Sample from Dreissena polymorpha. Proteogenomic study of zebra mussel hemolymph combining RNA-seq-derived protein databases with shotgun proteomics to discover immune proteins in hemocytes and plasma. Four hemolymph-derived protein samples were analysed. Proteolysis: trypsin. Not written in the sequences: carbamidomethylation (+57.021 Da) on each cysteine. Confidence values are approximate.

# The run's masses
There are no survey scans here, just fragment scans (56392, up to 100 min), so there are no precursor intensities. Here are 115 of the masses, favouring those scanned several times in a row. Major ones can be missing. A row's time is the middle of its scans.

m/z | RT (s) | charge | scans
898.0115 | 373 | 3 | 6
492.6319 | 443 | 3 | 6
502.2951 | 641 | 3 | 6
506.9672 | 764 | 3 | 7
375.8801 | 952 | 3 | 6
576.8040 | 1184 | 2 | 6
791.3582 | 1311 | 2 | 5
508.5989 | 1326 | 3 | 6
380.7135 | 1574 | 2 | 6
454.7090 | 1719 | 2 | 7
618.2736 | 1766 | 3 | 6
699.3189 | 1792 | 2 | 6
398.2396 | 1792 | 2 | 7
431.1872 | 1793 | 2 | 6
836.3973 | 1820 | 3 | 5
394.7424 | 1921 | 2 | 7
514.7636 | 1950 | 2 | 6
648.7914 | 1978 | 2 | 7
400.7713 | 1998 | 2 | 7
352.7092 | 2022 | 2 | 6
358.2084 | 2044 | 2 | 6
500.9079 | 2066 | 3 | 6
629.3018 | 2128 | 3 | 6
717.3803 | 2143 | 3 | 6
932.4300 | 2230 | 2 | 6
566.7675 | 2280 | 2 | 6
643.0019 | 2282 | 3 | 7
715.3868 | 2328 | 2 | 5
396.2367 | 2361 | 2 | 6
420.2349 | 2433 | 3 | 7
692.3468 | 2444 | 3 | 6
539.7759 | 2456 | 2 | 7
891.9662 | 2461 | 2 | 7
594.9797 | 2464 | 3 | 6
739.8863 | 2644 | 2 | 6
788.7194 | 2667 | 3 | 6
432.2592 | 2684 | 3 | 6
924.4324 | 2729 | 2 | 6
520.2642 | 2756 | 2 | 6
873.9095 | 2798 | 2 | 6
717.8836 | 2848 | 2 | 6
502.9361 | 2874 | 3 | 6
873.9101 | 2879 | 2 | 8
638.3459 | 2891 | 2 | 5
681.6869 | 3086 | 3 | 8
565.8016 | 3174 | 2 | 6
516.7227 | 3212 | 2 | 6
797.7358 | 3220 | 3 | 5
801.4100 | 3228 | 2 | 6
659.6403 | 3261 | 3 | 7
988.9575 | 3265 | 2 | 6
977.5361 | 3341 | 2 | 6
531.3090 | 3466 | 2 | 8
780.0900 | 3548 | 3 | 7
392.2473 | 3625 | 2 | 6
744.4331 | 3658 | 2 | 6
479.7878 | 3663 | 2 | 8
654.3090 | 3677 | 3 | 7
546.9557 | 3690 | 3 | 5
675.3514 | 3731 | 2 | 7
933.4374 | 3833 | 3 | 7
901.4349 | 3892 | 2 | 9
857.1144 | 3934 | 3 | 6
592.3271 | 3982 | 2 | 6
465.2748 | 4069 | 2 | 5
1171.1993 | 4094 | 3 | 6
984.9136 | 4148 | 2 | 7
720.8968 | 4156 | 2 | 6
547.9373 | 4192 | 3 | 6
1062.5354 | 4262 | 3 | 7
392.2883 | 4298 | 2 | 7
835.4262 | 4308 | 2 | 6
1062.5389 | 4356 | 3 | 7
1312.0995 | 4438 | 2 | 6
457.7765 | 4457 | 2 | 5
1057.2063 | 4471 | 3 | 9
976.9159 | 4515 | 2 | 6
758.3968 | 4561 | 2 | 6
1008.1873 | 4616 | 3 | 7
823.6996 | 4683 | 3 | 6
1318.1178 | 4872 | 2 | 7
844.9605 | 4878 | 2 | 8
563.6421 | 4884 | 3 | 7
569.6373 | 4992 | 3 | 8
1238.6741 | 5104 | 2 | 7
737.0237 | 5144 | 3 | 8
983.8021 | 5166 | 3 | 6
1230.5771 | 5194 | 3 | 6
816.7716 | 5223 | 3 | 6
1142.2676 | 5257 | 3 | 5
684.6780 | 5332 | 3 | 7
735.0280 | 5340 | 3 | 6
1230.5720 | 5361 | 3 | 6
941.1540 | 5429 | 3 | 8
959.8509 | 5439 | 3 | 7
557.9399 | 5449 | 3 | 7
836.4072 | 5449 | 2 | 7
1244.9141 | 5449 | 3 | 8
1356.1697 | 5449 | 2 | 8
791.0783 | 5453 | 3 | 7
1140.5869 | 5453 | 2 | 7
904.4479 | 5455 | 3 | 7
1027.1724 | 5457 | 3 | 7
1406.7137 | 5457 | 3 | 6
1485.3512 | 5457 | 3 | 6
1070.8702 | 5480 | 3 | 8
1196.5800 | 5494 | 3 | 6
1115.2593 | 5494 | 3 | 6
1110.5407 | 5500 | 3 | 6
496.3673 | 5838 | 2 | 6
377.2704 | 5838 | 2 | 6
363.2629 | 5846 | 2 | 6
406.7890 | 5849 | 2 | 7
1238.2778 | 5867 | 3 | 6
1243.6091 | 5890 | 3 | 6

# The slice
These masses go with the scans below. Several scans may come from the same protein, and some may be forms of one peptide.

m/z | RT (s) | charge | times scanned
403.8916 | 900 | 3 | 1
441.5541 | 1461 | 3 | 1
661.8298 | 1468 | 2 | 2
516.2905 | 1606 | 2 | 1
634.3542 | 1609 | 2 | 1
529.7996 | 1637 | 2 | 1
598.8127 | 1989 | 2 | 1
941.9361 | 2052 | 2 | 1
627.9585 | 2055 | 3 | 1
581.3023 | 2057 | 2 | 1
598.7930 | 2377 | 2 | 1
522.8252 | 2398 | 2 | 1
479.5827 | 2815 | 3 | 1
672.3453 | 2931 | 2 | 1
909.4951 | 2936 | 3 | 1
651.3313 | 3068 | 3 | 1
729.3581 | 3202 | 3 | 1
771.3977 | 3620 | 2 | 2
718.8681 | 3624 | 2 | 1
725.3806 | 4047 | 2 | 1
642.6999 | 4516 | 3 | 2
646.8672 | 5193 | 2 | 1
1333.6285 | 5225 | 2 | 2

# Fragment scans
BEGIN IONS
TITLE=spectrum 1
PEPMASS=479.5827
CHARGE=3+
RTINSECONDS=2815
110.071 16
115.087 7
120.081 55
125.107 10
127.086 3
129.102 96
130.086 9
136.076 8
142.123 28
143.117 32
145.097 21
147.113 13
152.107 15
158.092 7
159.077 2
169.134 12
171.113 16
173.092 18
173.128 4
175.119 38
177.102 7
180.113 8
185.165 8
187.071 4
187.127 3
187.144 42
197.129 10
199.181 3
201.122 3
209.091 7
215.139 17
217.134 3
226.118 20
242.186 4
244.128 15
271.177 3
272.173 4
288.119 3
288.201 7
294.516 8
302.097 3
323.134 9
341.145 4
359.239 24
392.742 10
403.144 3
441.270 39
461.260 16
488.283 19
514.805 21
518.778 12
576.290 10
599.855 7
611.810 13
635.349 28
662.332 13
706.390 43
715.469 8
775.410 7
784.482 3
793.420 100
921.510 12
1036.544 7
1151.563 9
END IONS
Matched peaks:
175.12: y1
288.20: y2
359.24: y3
488.28: y4
635.35: y5
706.39: y6
793.42: y7
921.51: y8
461.26: y8²⁺
1036.54: y9
518.78: y9²⁺
1151.56: y10
576.29: y10²⁺
611.81: y11²⁺
662.33: y12²⁺
215.14: b2
158.09: y1-NH3
271.18: y2-NH3
775.41: y7-H2O
197.13: b2-H2O
187.14: a2
145.10: int. TA-CO
159.08: int. SA
173.09: int. TA
187.07: int. AD
244.13: int. DK
288.12: int. TAD
302.10: int. ADD
403.14: int. TADD
120.08: F immonium
Matches:
- LTADDKSAFEALR | 0.99

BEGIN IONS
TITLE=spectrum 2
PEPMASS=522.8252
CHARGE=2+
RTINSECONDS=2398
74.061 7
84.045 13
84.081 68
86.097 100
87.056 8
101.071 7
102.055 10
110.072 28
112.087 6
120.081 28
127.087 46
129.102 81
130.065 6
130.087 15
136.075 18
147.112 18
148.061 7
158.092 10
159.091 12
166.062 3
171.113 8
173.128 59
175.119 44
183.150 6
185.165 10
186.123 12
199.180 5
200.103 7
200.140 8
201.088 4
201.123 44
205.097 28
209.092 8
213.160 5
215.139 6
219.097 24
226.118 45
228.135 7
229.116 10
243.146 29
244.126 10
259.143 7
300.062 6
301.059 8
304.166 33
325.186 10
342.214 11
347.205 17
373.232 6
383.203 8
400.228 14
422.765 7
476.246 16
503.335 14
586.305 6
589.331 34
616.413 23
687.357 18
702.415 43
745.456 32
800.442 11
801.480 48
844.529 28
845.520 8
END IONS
Matched peaks:
175.12: y1
503.34: y4
616.41: y5
745.46: y6
373.23: y6²⁺
844.53: y7
422.77: y7²⁺
201.12: b2
158.09: y1-NH3
173.13: a2
74.06: T immonium
84.05: E-H2O immonium
84.08: K-NH3 immonium
86.10: L/I immonium
102.06: E immonium
112.09: R-NH3 immonium
Matches:
- SLVELTVKR | 0.99

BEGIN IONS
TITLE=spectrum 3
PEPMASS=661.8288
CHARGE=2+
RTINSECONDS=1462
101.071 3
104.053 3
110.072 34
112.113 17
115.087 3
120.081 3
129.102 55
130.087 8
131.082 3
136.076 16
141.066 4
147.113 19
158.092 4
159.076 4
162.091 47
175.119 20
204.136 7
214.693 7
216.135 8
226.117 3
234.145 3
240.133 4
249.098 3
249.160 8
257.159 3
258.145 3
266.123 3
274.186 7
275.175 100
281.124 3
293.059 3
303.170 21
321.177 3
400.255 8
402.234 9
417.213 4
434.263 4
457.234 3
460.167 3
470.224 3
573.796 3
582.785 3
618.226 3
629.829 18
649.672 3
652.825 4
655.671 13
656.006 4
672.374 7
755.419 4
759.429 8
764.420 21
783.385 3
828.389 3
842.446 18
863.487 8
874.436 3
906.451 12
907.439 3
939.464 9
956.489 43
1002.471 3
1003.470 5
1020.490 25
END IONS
Matched peaks:
147.11: y1
234.15: y2
321.18: y3
434.26: y4
764.42: y7
863.49: y8
582.79: y11²⁺
159.08: b2
460.17: b5
1002.47: b10
129.10: y1-H2O
130.09: y1-NH3
216.14: y2-H2O
303.17: y3-H2O
573.80: y11-H2O²⁺
141.07: b2-H2O
131.08: a2
652.83: parent-H2O²⁺
Matches:
- GTDDAVSKDLSSK | 0.99

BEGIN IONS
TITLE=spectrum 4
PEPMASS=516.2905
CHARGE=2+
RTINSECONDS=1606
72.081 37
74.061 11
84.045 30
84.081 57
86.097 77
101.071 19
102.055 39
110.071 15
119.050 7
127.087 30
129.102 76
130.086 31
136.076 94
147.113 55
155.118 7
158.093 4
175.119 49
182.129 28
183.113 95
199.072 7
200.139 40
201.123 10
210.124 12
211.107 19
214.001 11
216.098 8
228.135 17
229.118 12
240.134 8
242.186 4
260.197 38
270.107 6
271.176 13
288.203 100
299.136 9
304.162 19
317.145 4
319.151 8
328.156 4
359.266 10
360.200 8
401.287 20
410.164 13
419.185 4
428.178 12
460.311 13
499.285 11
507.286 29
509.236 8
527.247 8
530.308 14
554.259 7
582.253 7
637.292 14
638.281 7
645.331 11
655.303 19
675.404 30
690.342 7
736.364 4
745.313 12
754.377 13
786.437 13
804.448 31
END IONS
Matched peaks:
147.11: y1
260.20: y2
359.27: y3
460.31: y4
675.40: y6
804.45: y7
228.14: b2
129.10: y1-H2O
130.09: y1-NH3
242.19: y2-H2O
786.44: y7-H2O
210.12: b2-H2O
211.11: b2-NH3
554.26: b5-H2O
655.30: b6-H2O
754.38: b7-H2O
101.07: a1
200.14: a2
507.29: parent-H2O²⁺
299.14: int. SQT-H2O
317.15: int. SQT
72.08: V immonium
74.06: T immonium
84.05: E-H2O immonium
84.08: K-NH3 immonium
86.10: L/I immonium
102.06: E immonium
Matches:
- QVESQTVLK | 0.99

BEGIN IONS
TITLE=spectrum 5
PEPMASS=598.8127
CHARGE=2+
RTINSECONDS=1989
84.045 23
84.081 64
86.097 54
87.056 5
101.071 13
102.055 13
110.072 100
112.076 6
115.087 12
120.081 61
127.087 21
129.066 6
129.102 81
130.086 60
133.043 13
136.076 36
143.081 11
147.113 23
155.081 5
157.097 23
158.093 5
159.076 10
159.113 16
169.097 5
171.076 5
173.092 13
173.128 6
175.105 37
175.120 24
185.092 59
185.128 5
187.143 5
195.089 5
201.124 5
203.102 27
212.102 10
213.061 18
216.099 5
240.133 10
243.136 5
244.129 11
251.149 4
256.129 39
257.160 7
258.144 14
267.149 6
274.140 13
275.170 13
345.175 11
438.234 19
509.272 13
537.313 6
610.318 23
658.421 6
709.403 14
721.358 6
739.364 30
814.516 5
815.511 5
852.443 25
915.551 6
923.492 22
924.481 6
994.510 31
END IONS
Matched peaks:
147.11: y1
275.17: y2
438.23: y3
509.27: y4
610.32: y5
739.36: y6
852.44: y7
923.49: y8
994.51: y9
203.10: b2
274.14: b3
345.18: b4
129.10: y1-H2O
130.09: y1-NH3
257.16: y2-H2O
258.14: y2-NH3
721.36: y6-H2O
185.09: b2-H2O
256.13: b3-H2O
175.11: a2
115.09: int. AA-CO
143.08: int. AA
155.08: int. TA-H2O
173.09: int. TA
185.13: int. AL
243.14: int. LE
244.13: int. TAA
84.05: E-H2O immonium
84.08: K-NH3 immonium
86.10: L/I immonium
101.07: Q immonium
102.06: E immonium
136.08: Y immonium
Matches:
- TTAALETAYQK | 0.99

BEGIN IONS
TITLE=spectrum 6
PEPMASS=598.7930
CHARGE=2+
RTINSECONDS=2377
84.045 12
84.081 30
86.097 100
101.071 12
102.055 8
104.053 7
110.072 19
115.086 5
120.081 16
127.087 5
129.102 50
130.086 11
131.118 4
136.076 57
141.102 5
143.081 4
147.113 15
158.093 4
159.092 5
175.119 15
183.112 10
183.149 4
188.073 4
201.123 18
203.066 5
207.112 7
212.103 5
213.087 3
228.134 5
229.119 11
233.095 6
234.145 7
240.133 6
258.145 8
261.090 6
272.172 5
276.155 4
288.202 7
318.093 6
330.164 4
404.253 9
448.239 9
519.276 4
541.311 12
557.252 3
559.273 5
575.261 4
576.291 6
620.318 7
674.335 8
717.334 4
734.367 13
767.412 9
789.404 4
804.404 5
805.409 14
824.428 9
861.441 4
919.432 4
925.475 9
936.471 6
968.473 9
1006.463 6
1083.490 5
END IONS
Matched peaks:
147.11: y1
234.15: y2
404.25: y4
519.28: y5
620.32: y6
734.37: y7
805.41: y8
968.47: y9
1083.49: y10
229.12: b2
129.10: y1-H2O
130.09: y1-NH3
717.33: y7-NH3
201.12: a2
240.13: int. GLS-H2O
258.15: int. GLS
84.08: K-NH3 immonium
86.10: L/I immonium
136.08: Y immonium
Matches:
- LDYANTDGLSK | 0.99

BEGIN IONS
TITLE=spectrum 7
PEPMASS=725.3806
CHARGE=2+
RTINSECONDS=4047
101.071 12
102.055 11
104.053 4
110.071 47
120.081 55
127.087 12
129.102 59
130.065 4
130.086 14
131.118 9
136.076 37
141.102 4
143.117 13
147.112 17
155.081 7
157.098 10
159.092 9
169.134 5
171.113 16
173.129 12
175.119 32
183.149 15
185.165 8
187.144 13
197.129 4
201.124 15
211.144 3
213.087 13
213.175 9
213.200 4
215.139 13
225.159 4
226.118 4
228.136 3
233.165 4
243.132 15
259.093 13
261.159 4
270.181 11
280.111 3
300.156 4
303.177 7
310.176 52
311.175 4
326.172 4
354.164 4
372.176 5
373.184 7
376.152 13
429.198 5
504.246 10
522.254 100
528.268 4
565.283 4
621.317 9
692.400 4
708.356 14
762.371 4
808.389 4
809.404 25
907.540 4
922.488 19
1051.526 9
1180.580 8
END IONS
Matched peaks:
147.11: y1
310.18: y2
522.25: y4
621.32: y5
708.36: y6
809.40: y7
922.49: y8
1051.53: y9
1180.58: y10
157.10: b2
270.18: b3
528.27: b5
130.09: y1-NH3
504.25: y4-H2O
129.10: a2
143.12: int. GL-CO
169.13: int. VP-CO
171.11: int. GL
187.14: int. LT-CO
197.13: int. VP
213.09: int. PD
215.14: int. LT
243.13: int. LE
259.09: int. EE
300.16: int. GLE
354.16: int. LEE-H2O
372.18: int. LEE
376.15: int. PDY
429.20: int. GLEE
102.06: E immonium
136.08: Y immonium
Matches:
- VGLEELTSVPDYK | 0.99

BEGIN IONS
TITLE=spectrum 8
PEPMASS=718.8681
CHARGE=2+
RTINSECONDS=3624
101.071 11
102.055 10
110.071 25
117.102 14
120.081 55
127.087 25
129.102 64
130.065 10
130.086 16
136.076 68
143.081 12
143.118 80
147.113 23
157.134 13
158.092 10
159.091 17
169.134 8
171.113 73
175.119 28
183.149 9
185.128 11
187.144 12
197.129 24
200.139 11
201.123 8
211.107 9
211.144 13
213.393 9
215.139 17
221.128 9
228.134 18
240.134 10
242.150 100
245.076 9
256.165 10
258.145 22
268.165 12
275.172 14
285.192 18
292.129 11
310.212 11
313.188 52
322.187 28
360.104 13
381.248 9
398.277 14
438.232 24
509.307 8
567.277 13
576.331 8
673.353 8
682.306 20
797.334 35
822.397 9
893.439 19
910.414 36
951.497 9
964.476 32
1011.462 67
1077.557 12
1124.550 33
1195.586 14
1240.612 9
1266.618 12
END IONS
Matched peaks:
147.11: y1
275.17: y2
438.23: y3
567.28: y4
682.31: y5
797.33: y6
910.41: y7
1011.46: y8
1124.55: y9
1195.59: y10
1266.62: y11
171.11: b2
242.15: b3
313.19: b4
129.10: y1-H2O
130.09: y1-NH3
258.15: y2-NH3
509.31: b6-H2O
143.12: a2
285.19: a4
143.08: int. AA
157.13: int. IA-CO
185.13: int. IA
187.14: int. LT-CO
197.13: int. LT-H2O
215.14: int. LT
245.08: int. DE
256.17: int. IAA
292.13: int. YQ
360.10: int. DDE
101.07: Q immonium
102.06: E immonium
136.08: Y immonium
Matches:
- GIAALTLDDEYQK | 0.99

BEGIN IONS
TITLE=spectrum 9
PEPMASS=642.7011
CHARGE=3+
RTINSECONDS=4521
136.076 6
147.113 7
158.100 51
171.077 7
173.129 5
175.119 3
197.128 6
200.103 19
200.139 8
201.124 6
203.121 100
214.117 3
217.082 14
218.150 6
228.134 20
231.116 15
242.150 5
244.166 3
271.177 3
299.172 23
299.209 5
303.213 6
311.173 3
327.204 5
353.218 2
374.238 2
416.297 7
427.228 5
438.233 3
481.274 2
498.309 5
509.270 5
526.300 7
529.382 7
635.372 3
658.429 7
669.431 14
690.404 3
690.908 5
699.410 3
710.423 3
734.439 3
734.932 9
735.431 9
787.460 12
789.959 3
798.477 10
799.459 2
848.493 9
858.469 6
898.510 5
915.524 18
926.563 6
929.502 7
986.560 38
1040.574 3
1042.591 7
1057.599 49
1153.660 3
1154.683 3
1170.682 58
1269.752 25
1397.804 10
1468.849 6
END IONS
Matched peaks:
147.11: y1
218.15: y2
374.24: y4
669.43: y7
798.48: y8
926.56: y9
1154.68: y11
734.44: y14²⁺
217.08: b2
200.14: y2-H2O
201.12: y2-NH3
299.21: y3-H2O
789.96: y15-NH3²⁺
Matches:
- TDIQSLLDIKEPVVGVAK picked at isotope +1 | 0.70
- TDIQ(deam)SLLDIKEPVVGVAK | 0.20
Deamidation and a 13C precursor both add about 1 Da.

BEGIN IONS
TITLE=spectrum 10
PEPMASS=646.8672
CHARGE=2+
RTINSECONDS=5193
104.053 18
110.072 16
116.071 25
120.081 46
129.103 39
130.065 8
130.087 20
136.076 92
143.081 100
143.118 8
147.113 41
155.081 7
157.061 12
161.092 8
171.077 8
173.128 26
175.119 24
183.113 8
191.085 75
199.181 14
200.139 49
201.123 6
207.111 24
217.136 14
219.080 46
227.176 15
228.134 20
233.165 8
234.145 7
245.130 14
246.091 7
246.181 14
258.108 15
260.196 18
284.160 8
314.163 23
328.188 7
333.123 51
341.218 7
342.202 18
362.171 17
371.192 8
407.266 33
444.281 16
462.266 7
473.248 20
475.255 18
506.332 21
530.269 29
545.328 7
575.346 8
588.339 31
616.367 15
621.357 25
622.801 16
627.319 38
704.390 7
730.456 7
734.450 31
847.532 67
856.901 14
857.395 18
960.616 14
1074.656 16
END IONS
Matched peaks:
147.11: y1
260.20: y2
407.27: y3
506.33: y4
621.36: y5
734.45: y6
847.53: y7
960.62: y8
1074.66: y9
219.08: b2
333.12: b3
129.10: y1-H2O
130.09: y1-NH3
191.09: a2
328.19: int. IDV
341.22: int. NIL
342.20: int. LID
362.17: int. DVF
475.26: int. IDVF
104.05: M immonium
120.08: F immonium
Matches:
- SMNILIDVFLK | 0.99

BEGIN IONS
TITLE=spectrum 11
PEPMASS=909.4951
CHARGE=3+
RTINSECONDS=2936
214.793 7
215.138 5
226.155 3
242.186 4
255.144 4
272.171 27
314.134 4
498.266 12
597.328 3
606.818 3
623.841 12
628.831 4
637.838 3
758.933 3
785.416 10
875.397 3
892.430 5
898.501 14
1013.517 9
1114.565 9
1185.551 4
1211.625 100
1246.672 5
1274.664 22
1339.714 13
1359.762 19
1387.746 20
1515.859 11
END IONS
Matched peaks:
272.17: y2
498.27: y4
597.33: y5
785.42: y7
898.50: y8
1013.52: y9
1114.57: y10
1211.63: y11
1339.71: y12
1274.66: b11
637.84: b11²⁺
1387.75: b12
1515.86: b13
255.14: y2-NH3
628.83: b11-H2O²⁺
215.14: a2
1246.67: a11
1359.76: a12
226.16: int. KP
242.19: int. IK
314.13: int. PTD
Matches:
- ELEKRPISSAYIKPTDLSTVPEPR | 0.90

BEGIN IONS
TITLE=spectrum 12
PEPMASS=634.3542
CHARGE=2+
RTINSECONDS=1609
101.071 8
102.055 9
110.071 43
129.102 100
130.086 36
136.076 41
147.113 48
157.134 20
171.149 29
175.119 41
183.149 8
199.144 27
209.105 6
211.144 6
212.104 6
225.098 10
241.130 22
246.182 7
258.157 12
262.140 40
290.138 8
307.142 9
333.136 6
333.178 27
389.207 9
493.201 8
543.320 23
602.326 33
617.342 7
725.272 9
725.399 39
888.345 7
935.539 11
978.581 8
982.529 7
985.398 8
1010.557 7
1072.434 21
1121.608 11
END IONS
Matched peaks:
147.11: y1
262.14: y2
333.18: y3
543.32: y5
1010.56: y9
258.16: b2
725.40: b6
935.54: b8
1121.61: b10
129.10: y1-H2O
130.09: y1-NH3
241.13: b2-NH3
101.07: Q immonium
102.06: E immonium
Matches:
- TRPIQEPLADK | 0.99

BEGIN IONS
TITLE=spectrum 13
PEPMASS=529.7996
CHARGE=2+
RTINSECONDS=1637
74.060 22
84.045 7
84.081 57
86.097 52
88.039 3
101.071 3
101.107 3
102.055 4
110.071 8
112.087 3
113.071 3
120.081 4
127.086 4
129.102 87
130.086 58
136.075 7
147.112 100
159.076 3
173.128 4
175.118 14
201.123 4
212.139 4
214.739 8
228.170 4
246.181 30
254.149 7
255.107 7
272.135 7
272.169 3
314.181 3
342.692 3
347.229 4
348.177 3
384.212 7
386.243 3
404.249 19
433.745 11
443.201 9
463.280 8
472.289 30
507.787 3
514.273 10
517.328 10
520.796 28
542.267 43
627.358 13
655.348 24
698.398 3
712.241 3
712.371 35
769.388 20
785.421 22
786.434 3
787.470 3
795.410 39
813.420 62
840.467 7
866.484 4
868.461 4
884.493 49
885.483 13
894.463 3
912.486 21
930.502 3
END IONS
Matched peaks:
147.11: y1
246.18: y2
347.23: y3
404.25: y4
517.33: y5
787.47: y8
472.29: y9²⁺
272.14: b2
443.20: b4
542.27: b5
655.35: b6
712.37: b7
813.42: b8
912.49: b9
129.10: y1-H2O
130.09: y1-NH3
228.17: y2-H2O
386.24: y4-H2O
463.28: y9-H2O²⁺
255.11: b2-NH3
348.18: b7-NH3²⁺
795.41: b8-H2O
894.46: b9-H2O
88.04: a1
514.27: a5
627.36: a6
785.42: a8
884.49: a9
520.80: parent-H2O²⁺
159.08: int. GT
173.13: int. TV-CO
201.12: int. TV
74.06: T immonium
84.08: K-NH3 immonium
86.10: L/I immonium
101.11: K immonium
112.09: R-NH3 immonium
Matches:
- DRGNVLGTVK | 0.99

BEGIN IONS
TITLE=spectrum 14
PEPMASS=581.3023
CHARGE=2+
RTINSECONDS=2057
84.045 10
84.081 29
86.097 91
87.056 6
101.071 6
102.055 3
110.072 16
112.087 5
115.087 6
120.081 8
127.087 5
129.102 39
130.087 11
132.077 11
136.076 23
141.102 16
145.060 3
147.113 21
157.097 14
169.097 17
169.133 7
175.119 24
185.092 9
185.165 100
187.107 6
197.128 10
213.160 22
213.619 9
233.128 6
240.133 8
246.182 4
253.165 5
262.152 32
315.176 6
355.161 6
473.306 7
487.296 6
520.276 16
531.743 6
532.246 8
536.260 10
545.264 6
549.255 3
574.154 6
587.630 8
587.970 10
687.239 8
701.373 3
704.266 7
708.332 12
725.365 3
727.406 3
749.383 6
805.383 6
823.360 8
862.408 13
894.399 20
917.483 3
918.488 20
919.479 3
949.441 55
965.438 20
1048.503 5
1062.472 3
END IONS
Matched peaks:
147.11: y1
246.18: y2
473.31: y4
805.38: y7
862.41: y8
949.44: y9
1048.50: y10
213.16: b2
129.10: y1-H2O
130.09: y1-NH3
185.17: a2
84.08: K-NH3 immonium
86.10: L/I immonium
87.06: N immonium
Matches:
- LVSGGCDNLVK | 0.99

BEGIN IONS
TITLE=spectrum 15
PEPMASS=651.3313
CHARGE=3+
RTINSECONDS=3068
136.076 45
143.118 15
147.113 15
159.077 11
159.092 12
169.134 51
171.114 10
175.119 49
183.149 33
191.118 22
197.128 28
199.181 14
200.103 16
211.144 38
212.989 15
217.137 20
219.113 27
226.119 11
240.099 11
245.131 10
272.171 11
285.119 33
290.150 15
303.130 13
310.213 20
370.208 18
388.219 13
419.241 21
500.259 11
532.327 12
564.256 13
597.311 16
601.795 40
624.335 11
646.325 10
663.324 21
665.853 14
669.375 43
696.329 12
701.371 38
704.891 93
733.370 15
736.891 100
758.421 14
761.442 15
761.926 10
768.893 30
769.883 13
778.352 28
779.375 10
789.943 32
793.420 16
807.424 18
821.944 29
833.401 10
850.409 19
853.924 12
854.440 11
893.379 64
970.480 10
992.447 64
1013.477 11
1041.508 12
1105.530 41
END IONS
Matched peaks:
175.12: y1
419.24: y3
532.33: y4
758.42: y6
624.34: y10²⁺
733.37: y12²⁺
768.89: y13²⁺
303.13: b4
701.37: y12-CH4SO²⁺
736.89: y13-CH4SO²⁺
285.12: b4-H2O
Matches:
- SGTGIAAM(ox)SVM(ox)RPELIMR | 0.90

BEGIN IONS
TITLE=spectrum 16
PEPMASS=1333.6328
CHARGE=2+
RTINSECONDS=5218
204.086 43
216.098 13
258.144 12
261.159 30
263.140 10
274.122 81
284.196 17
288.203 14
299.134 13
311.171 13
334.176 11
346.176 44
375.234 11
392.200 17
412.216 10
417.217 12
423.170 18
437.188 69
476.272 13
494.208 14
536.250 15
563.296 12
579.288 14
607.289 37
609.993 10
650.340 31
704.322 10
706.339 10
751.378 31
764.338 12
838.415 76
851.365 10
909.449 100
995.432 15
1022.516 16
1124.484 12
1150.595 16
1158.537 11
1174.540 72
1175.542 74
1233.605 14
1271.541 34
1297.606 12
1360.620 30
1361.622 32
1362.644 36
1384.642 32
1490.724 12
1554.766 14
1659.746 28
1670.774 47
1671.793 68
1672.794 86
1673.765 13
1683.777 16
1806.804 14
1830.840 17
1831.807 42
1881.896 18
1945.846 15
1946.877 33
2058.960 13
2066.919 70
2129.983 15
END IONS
Matched peaks:
288.20: y2
375.23: y3
706.34: y6
995.43: y9
1124.48: y10
1271.54: y11
1384.64: y12
1659.75: y14
1806.80: y15
2066.92: y17
284.20: b3
Matches:
- AVLAASSPYFFQLFESSDTDDSLR | 0.90
Likely also present: LCYVALDFEQEM(ox)QIASTSSSLEK (2+, m/z 1333.12): b2 274.12, y4 476.27, b4 536.25, b5 607.29, y7 751.38, y8 838.42, y9 909.45, y11 1150.60, y15 1683.78, y16 1830.84, y18 2058.96, y19 2129.98

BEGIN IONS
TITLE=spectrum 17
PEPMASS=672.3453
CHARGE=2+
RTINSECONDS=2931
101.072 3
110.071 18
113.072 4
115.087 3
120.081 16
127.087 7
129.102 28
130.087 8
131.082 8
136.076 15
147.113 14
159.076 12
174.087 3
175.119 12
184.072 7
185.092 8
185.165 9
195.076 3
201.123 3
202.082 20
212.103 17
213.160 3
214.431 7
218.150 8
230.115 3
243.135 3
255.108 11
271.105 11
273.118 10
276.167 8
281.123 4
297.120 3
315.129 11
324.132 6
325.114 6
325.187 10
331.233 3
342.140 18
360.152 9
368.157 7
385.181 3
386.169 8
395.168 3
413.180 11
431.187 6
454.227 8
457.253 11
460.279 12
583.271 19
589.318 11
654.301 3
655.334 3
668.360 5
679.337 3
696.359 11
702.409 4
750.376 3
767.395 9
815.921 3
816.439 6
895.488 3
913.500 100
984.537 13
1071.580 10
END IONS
Matched peaks:
147.11: y1
218.15: y2
331.23: y3
460.28: y4
589.32: y5
702.41: y6
816.44: y7
913.50: y8
457.25: y8²⁺
984.54: y9
1071.58: y10
159.08: b2
273.12: b3
360.15: b4
431.19: b5
129.10: y1-H2O
130.09: y1-NH3
201.12: y2-NH3
895.49: y8-H2O
255.11: b3-H2O
342.14: b4-H2O
413.18: b5-H2O
131.08: a2
174.09: int. SN-CO
184.07: int. SN-H2O
202.08: int. SN
212.10: int. PN
243.14: int. LE
325.19: int. PNL
454.23: int. PNLE
583.27: int. PNLEE
696.36: int. PNLEEL
Matches:
- ASNSAPNLEELAK | 0.99

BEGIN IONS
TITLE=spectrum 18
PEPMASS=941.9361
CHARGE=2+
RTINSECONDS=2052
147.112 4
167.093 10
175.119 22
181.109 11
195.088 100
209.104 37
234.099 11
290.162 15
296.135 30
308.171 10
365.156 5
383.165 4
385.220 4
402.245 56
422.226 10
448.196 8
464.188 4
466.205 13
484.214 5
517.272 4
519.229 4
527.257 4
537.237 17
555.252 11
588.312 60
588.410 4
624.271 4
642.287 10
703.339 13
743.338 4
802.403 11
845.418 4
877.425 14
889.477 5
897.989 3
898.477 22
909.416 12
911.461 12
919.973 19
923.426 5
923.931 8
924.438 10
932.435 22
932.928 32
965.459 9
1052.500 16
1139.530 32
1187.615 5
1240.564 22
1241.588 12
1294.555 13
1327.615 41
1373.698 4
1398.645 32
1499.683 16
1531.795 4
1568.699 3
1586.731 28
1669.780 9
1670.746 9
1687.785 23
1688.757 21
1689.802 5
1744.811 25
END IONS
Matched peaks:
175.12: y1
402.25: y3
517.27: y4
588.31: y5
703.34: y6
802.40: y7
965.46: y8
1052.50: y9
1139.53: y10
1240.56: y11
1327.62: y12
1398.65: y13
1499.68: y14
1586.73: y15
1687.79: y16
1744.81: y17
195.09: b2
296.14: b3
383.17: b4
484.21: b5
555.25: b6
642.29: b7
743.34: b8
1294.56: b13
385.22: y3-NH3
1568.70: y15-H2O
1669.78: y16-H2O
1670.75: y16-NH3
365.16: b4-H2O
466.21: b5-H2O
537.24: b6-H2O
624.27: b7-H2O
167.09: a2
527.26: a6
932.44: parent-H2O²⁺
932.93: parent-NH3²⁺
Matches:
- HGTSTASTSSYVDADNLR picked at isotope +1 | 0.99

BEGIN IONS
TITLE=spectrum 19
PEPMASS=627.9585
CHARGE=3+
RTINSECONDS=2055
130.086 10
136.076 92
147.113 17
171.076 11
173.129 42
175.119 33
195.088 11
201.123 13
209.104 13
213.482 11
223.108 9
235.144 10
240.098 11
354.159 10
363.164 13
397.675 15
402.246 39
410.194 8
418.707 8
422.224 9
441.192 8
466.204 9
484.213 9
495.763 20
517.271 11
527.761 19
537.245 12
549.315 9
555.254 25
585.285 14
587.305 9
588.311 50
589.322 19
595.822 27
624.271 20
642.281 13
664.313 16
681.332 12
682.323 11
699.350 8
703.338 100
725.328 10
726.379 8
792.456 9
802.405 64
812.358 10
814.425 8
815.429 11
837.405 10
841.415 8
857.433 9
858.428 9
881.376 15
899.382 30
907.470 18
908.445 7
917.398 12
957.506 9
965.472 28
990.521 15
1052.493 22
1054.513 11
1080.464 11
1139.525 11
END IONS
Matched peaks:
175.12: y1
402.25: y3
517.27: y4
588.31: y5
703.34: y6
802.41: y7
965.47: y8
1052.49: y9
1139.53: y10
664.31: y12²⁺
195.09: b2
484.21: b5
555.25: b6
642.28: b7
917.40: b10
1080.46: b11
466.20: b5-H2O
537.25: b6-H2O
624.27: b7-H2O
725.33: b8-H2O
363.16: b8-H2O²⁺
812.36: b9-H2O
899.38: b10-H2O
136.08: Y immonium
Matches:
- HGTSTASTSSYVDADNLR | 0.99

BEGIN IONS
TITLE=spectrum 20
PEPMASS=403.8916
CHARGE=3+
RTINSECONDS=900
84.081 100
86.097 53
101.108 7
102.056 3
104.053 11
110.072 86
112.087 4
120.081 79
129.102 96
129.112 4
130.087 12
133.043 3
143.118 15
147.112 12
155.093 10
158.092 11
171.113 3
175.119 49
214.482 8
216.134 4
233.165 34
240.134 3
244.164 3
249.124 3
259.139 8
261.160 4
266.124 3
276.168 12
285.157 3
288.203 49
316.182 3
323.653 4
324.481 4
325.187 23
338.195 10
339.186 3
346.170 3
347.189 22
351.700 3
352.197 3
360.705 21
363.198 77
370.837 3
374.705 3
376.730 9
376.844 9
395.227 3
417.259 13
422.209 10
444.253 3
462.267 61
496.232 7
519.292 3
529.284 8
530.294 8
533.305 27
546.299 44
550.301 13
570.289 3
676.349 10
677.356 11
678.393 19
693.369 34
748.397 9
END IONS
Matched peaks:
175.12: y1
276.17: y2
363.20: y3
462.27: y4
533.31: y5
216.13: b2
530.29: b5
677.36: b6
339.19: b6²⁺
748.40: b7
374.71: b7²⁺
158.09: y1-NH3
259.14: y2-NH3
346.17: y3-NH3
444.25: y4-H2O
84.08: K-NH3 immonium
101.11: K immonium
102.06: E immonium
112.09: R-NH3 immonium
120.08: F immonium
129.11: R immonium
Matches:
- SKKGEFAVSTR | 0.99

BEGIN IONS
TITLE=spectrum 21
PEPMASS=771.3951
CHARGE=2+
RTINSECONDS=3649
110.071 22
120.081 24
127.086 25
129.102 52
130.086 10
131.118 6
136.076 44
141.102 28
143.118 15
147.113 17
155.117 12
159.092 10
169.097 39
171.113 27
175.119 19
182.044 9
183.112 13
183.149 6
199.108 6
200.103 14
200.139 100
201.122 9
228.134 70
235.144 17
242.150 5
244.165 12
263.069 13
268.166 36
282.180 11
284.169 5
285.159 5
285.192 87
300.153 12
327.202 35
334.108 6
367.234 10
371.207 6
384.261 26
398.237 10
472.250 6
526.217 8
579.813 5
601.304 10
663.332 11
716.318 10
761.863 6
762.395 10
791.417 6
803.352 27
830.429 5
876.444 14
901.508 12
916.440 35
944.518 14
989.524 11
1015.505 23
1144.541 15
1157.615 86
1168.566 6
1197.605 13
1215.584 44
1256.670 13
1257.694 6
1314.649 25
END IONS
Matched peaks:
147.11: y1
284.17: y2
371.21: y3
472.25: y4
716.32: y6
803.35: y7
916.44: y8
1015.51: y9
1144.54: y10
1215.58: y11
1314.65: y12
228.13: b2
327.20: b3
398.24: b4
129.10: y1-H2O
130.09: y1-NH3
200.14: a2
762.40: parent-H2O²⁺
300.15: int. VAE
110.07: H immonium
Matches:
- NIVAEVLSDETSHK | 0.99

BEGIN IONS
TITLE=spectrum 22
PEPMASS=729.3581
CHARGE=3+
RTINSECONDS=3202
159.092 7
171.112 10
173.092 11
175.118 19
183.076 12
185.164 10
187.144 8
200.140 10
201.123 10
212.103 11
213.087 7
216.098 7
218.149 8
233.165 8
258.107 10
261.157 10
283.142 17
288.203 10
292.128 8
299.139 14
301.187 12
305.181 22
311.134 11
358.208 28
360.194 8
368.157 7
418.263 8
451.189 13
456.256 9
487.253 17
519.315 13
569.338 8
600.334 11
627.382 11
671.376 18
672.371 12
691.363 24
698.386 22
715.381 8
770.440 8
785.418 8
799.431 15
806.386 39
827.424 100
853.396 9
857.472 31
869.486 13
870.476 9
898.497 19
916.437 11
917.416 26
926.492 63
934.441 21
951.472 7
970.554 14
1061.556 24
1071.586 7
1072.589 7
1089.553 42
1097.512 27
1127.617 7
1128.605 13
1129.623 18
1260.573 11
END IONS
Matched peaks:
218.15: y2
305.18: y3
418.26: y4
519.32: y5
691.36: y7
806.39: y8
934.44: y9
1097.51: y10
1260.57: y11
456.26: b4
569.34: b5
698.39: b6
827.42: b7
926.49: b8
1089.55: b9
200.14: y2-H2O
201.12: y2-NH3
916.44: y9-H2O
917.42: y9-NH3
799.43: a7
898.50: a8
1061.56: a9
292.13: int. YQ
Matches:
- VRAEIEEVYYQDGDTLSAK | 0.99

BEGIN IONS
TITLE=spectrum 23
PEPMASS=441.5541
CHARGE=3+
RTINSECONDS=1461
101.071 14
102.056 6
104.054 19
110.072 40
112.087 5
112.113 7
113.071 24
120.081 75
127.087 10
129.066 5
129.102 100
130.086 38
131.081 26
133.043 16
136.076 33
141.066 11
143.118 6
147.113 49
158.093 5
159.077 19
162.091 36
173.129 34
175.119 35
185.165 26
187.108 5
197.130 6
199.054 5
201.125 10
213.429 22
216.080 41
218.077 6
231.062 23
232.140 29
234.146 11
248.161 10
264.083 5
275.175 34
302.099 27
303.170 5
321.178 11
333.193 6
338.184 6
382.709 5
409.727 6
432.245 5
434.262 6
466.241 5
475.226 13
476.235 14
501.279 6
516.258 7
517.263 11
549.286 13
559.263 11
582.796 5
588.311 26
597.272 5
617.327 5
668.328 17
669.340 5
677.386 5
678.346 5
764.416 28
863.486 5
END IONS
The same neutral mass as scan 3, at another charge and at about the same time. The peaks in common include that scan's b2, y1, y2, y3, y4, y7, y8 and y11²⁺.
Matched peaks:
147.11: y1
234.15: y2
321.18: y3
434.26: y4
549.29: y5
677.39: y6
764.42: y7
382.71: y7²⁺
863.49: y8
432.25: y8²⁺
582.80: y11²⁺
159.08: b2
129.10: y1-H2O
130.09: y1-NH3
303.17: y3-H2O
141.07: b2-H2O
131.08: a2
302.10: int. DDA
Matches:
- GTDDAVSKDLSSK | 0.99

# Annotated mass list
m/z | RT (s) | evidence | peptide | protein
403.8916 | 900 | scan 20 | SKKGEFAVSTR | DH domain-containing protein (A0A9D4JS03)
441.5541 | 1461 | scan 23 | GTDDAVSKDLSSK | DH domain-containing protein (A0A9D4JS03)
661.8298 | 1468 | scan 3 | GTDDAVSKDLSSK | DH domain-containing protein (A0A9D4JS03)
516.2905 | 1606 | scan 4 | QVESQTVLK | DH domain-containing protein (A0A9D4JS03)
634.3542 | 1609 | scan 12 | TRPIQEPLADK | DH domain-containing protein (A0A9D4JS03)
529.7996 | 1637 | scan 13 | DRGNVLGTVK | DH domain-containing protein (A0A9D4JS03)
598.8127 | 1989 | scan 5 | TTAALETAYQK | Uncharacterized protein (A0A9D4RH05)
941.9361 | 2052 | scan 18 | HGTSTASTSSYVDADNLR picked at isotope +1 | DH domain-containing protein (A0A9D4JS03)
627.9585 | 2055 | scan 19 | HGTSTASTSSYVDADNLR | DH domain-containing protein (A0A9D4JS03)
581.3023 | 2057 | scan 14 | LVSGGCDNLVK | Protein SEC13 homolog (A0A9D4MIZ0)
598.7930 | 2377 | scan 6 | LDYANTDGLSK | DH domain-containing protein (A0A9D4JS03)
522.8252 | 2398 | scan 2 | SLVELTVKR | AB hydrolase-1 domain-containing protein (A0A9D4RBU0)
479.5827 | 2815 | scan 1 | LTADDKSAFEALR | DH domain-containing protein (A0A9D4JS03)
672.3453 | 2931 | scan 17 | ASNSAPNLEELAK | DH domain-containing protein (A0A9D4JS03)
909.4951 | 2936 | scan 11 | ELEKRPISSAYIKPTDLSTVPEPR | DH domain-containing protein (A0A9D4JS03)
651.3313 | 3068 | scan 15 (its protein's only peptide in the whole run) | SGTGIAAM(ox)SVM(ox)RPELIMR | V-type proton ATPase proteolipid subunit (A0A9D4BG02) (rests on one peptide)
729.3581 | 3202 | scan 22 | VRAEIEEVYYQDGDTLSAK | Uncharacterized protein (A0A9D4RH05)
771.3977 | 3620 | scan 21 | NIVAEVLSDETSHK | Uncharacterized protein (A0A9D4I506)
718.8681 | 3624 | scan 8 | GIAALTLDDEYQK | Uncharacterized protein (A0A9D4RH05)
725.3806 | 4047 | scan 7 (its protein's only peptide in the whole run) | VGLEELTSVPDYK | Succinate--hydroxymethylglutarate CoA-transferase (A0A9D4QVN3) (rests on one peptide)
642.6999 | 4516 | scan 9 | TDIQSLLDIKEPVVGVAK picked at isotope +1 (uncertain) | DH domain-containing protein (A0A9D4JS03)
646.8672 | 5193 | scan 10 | SMNILIDVFLK | DH domain-containing protein (A0A9D4JS03)
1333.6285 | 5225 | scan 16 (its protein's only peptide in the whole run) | AVLAASSPYFFQLFESSDTDDSLR | BTB domain-containing protein (A0A9D4F5I7) (rests on one peptide)

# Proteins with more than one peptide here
- Scans 1, 3, 4, 6, 9, 10, 11, 12, 13, 17, 18, 19, 20 and 23: 12 peptides of DH domain-containing protein (DPMN_124233, A0A9D4JS03). These scans cover residues 131-143, 149-166, 216-226, 259-271, 358-368, 523-533, 552-560, 603-612, 845-857, 1039-1056, 1089-1112 and 1293-1303 of its 1390 residues.
- Scans 5, 8 and 22: 3 peptides of Uncharacterized protein (DPMN_029311, A0A9D4RH05). These scans cover residues 1-19, 529-539 and 883-895 of its 1128 residues.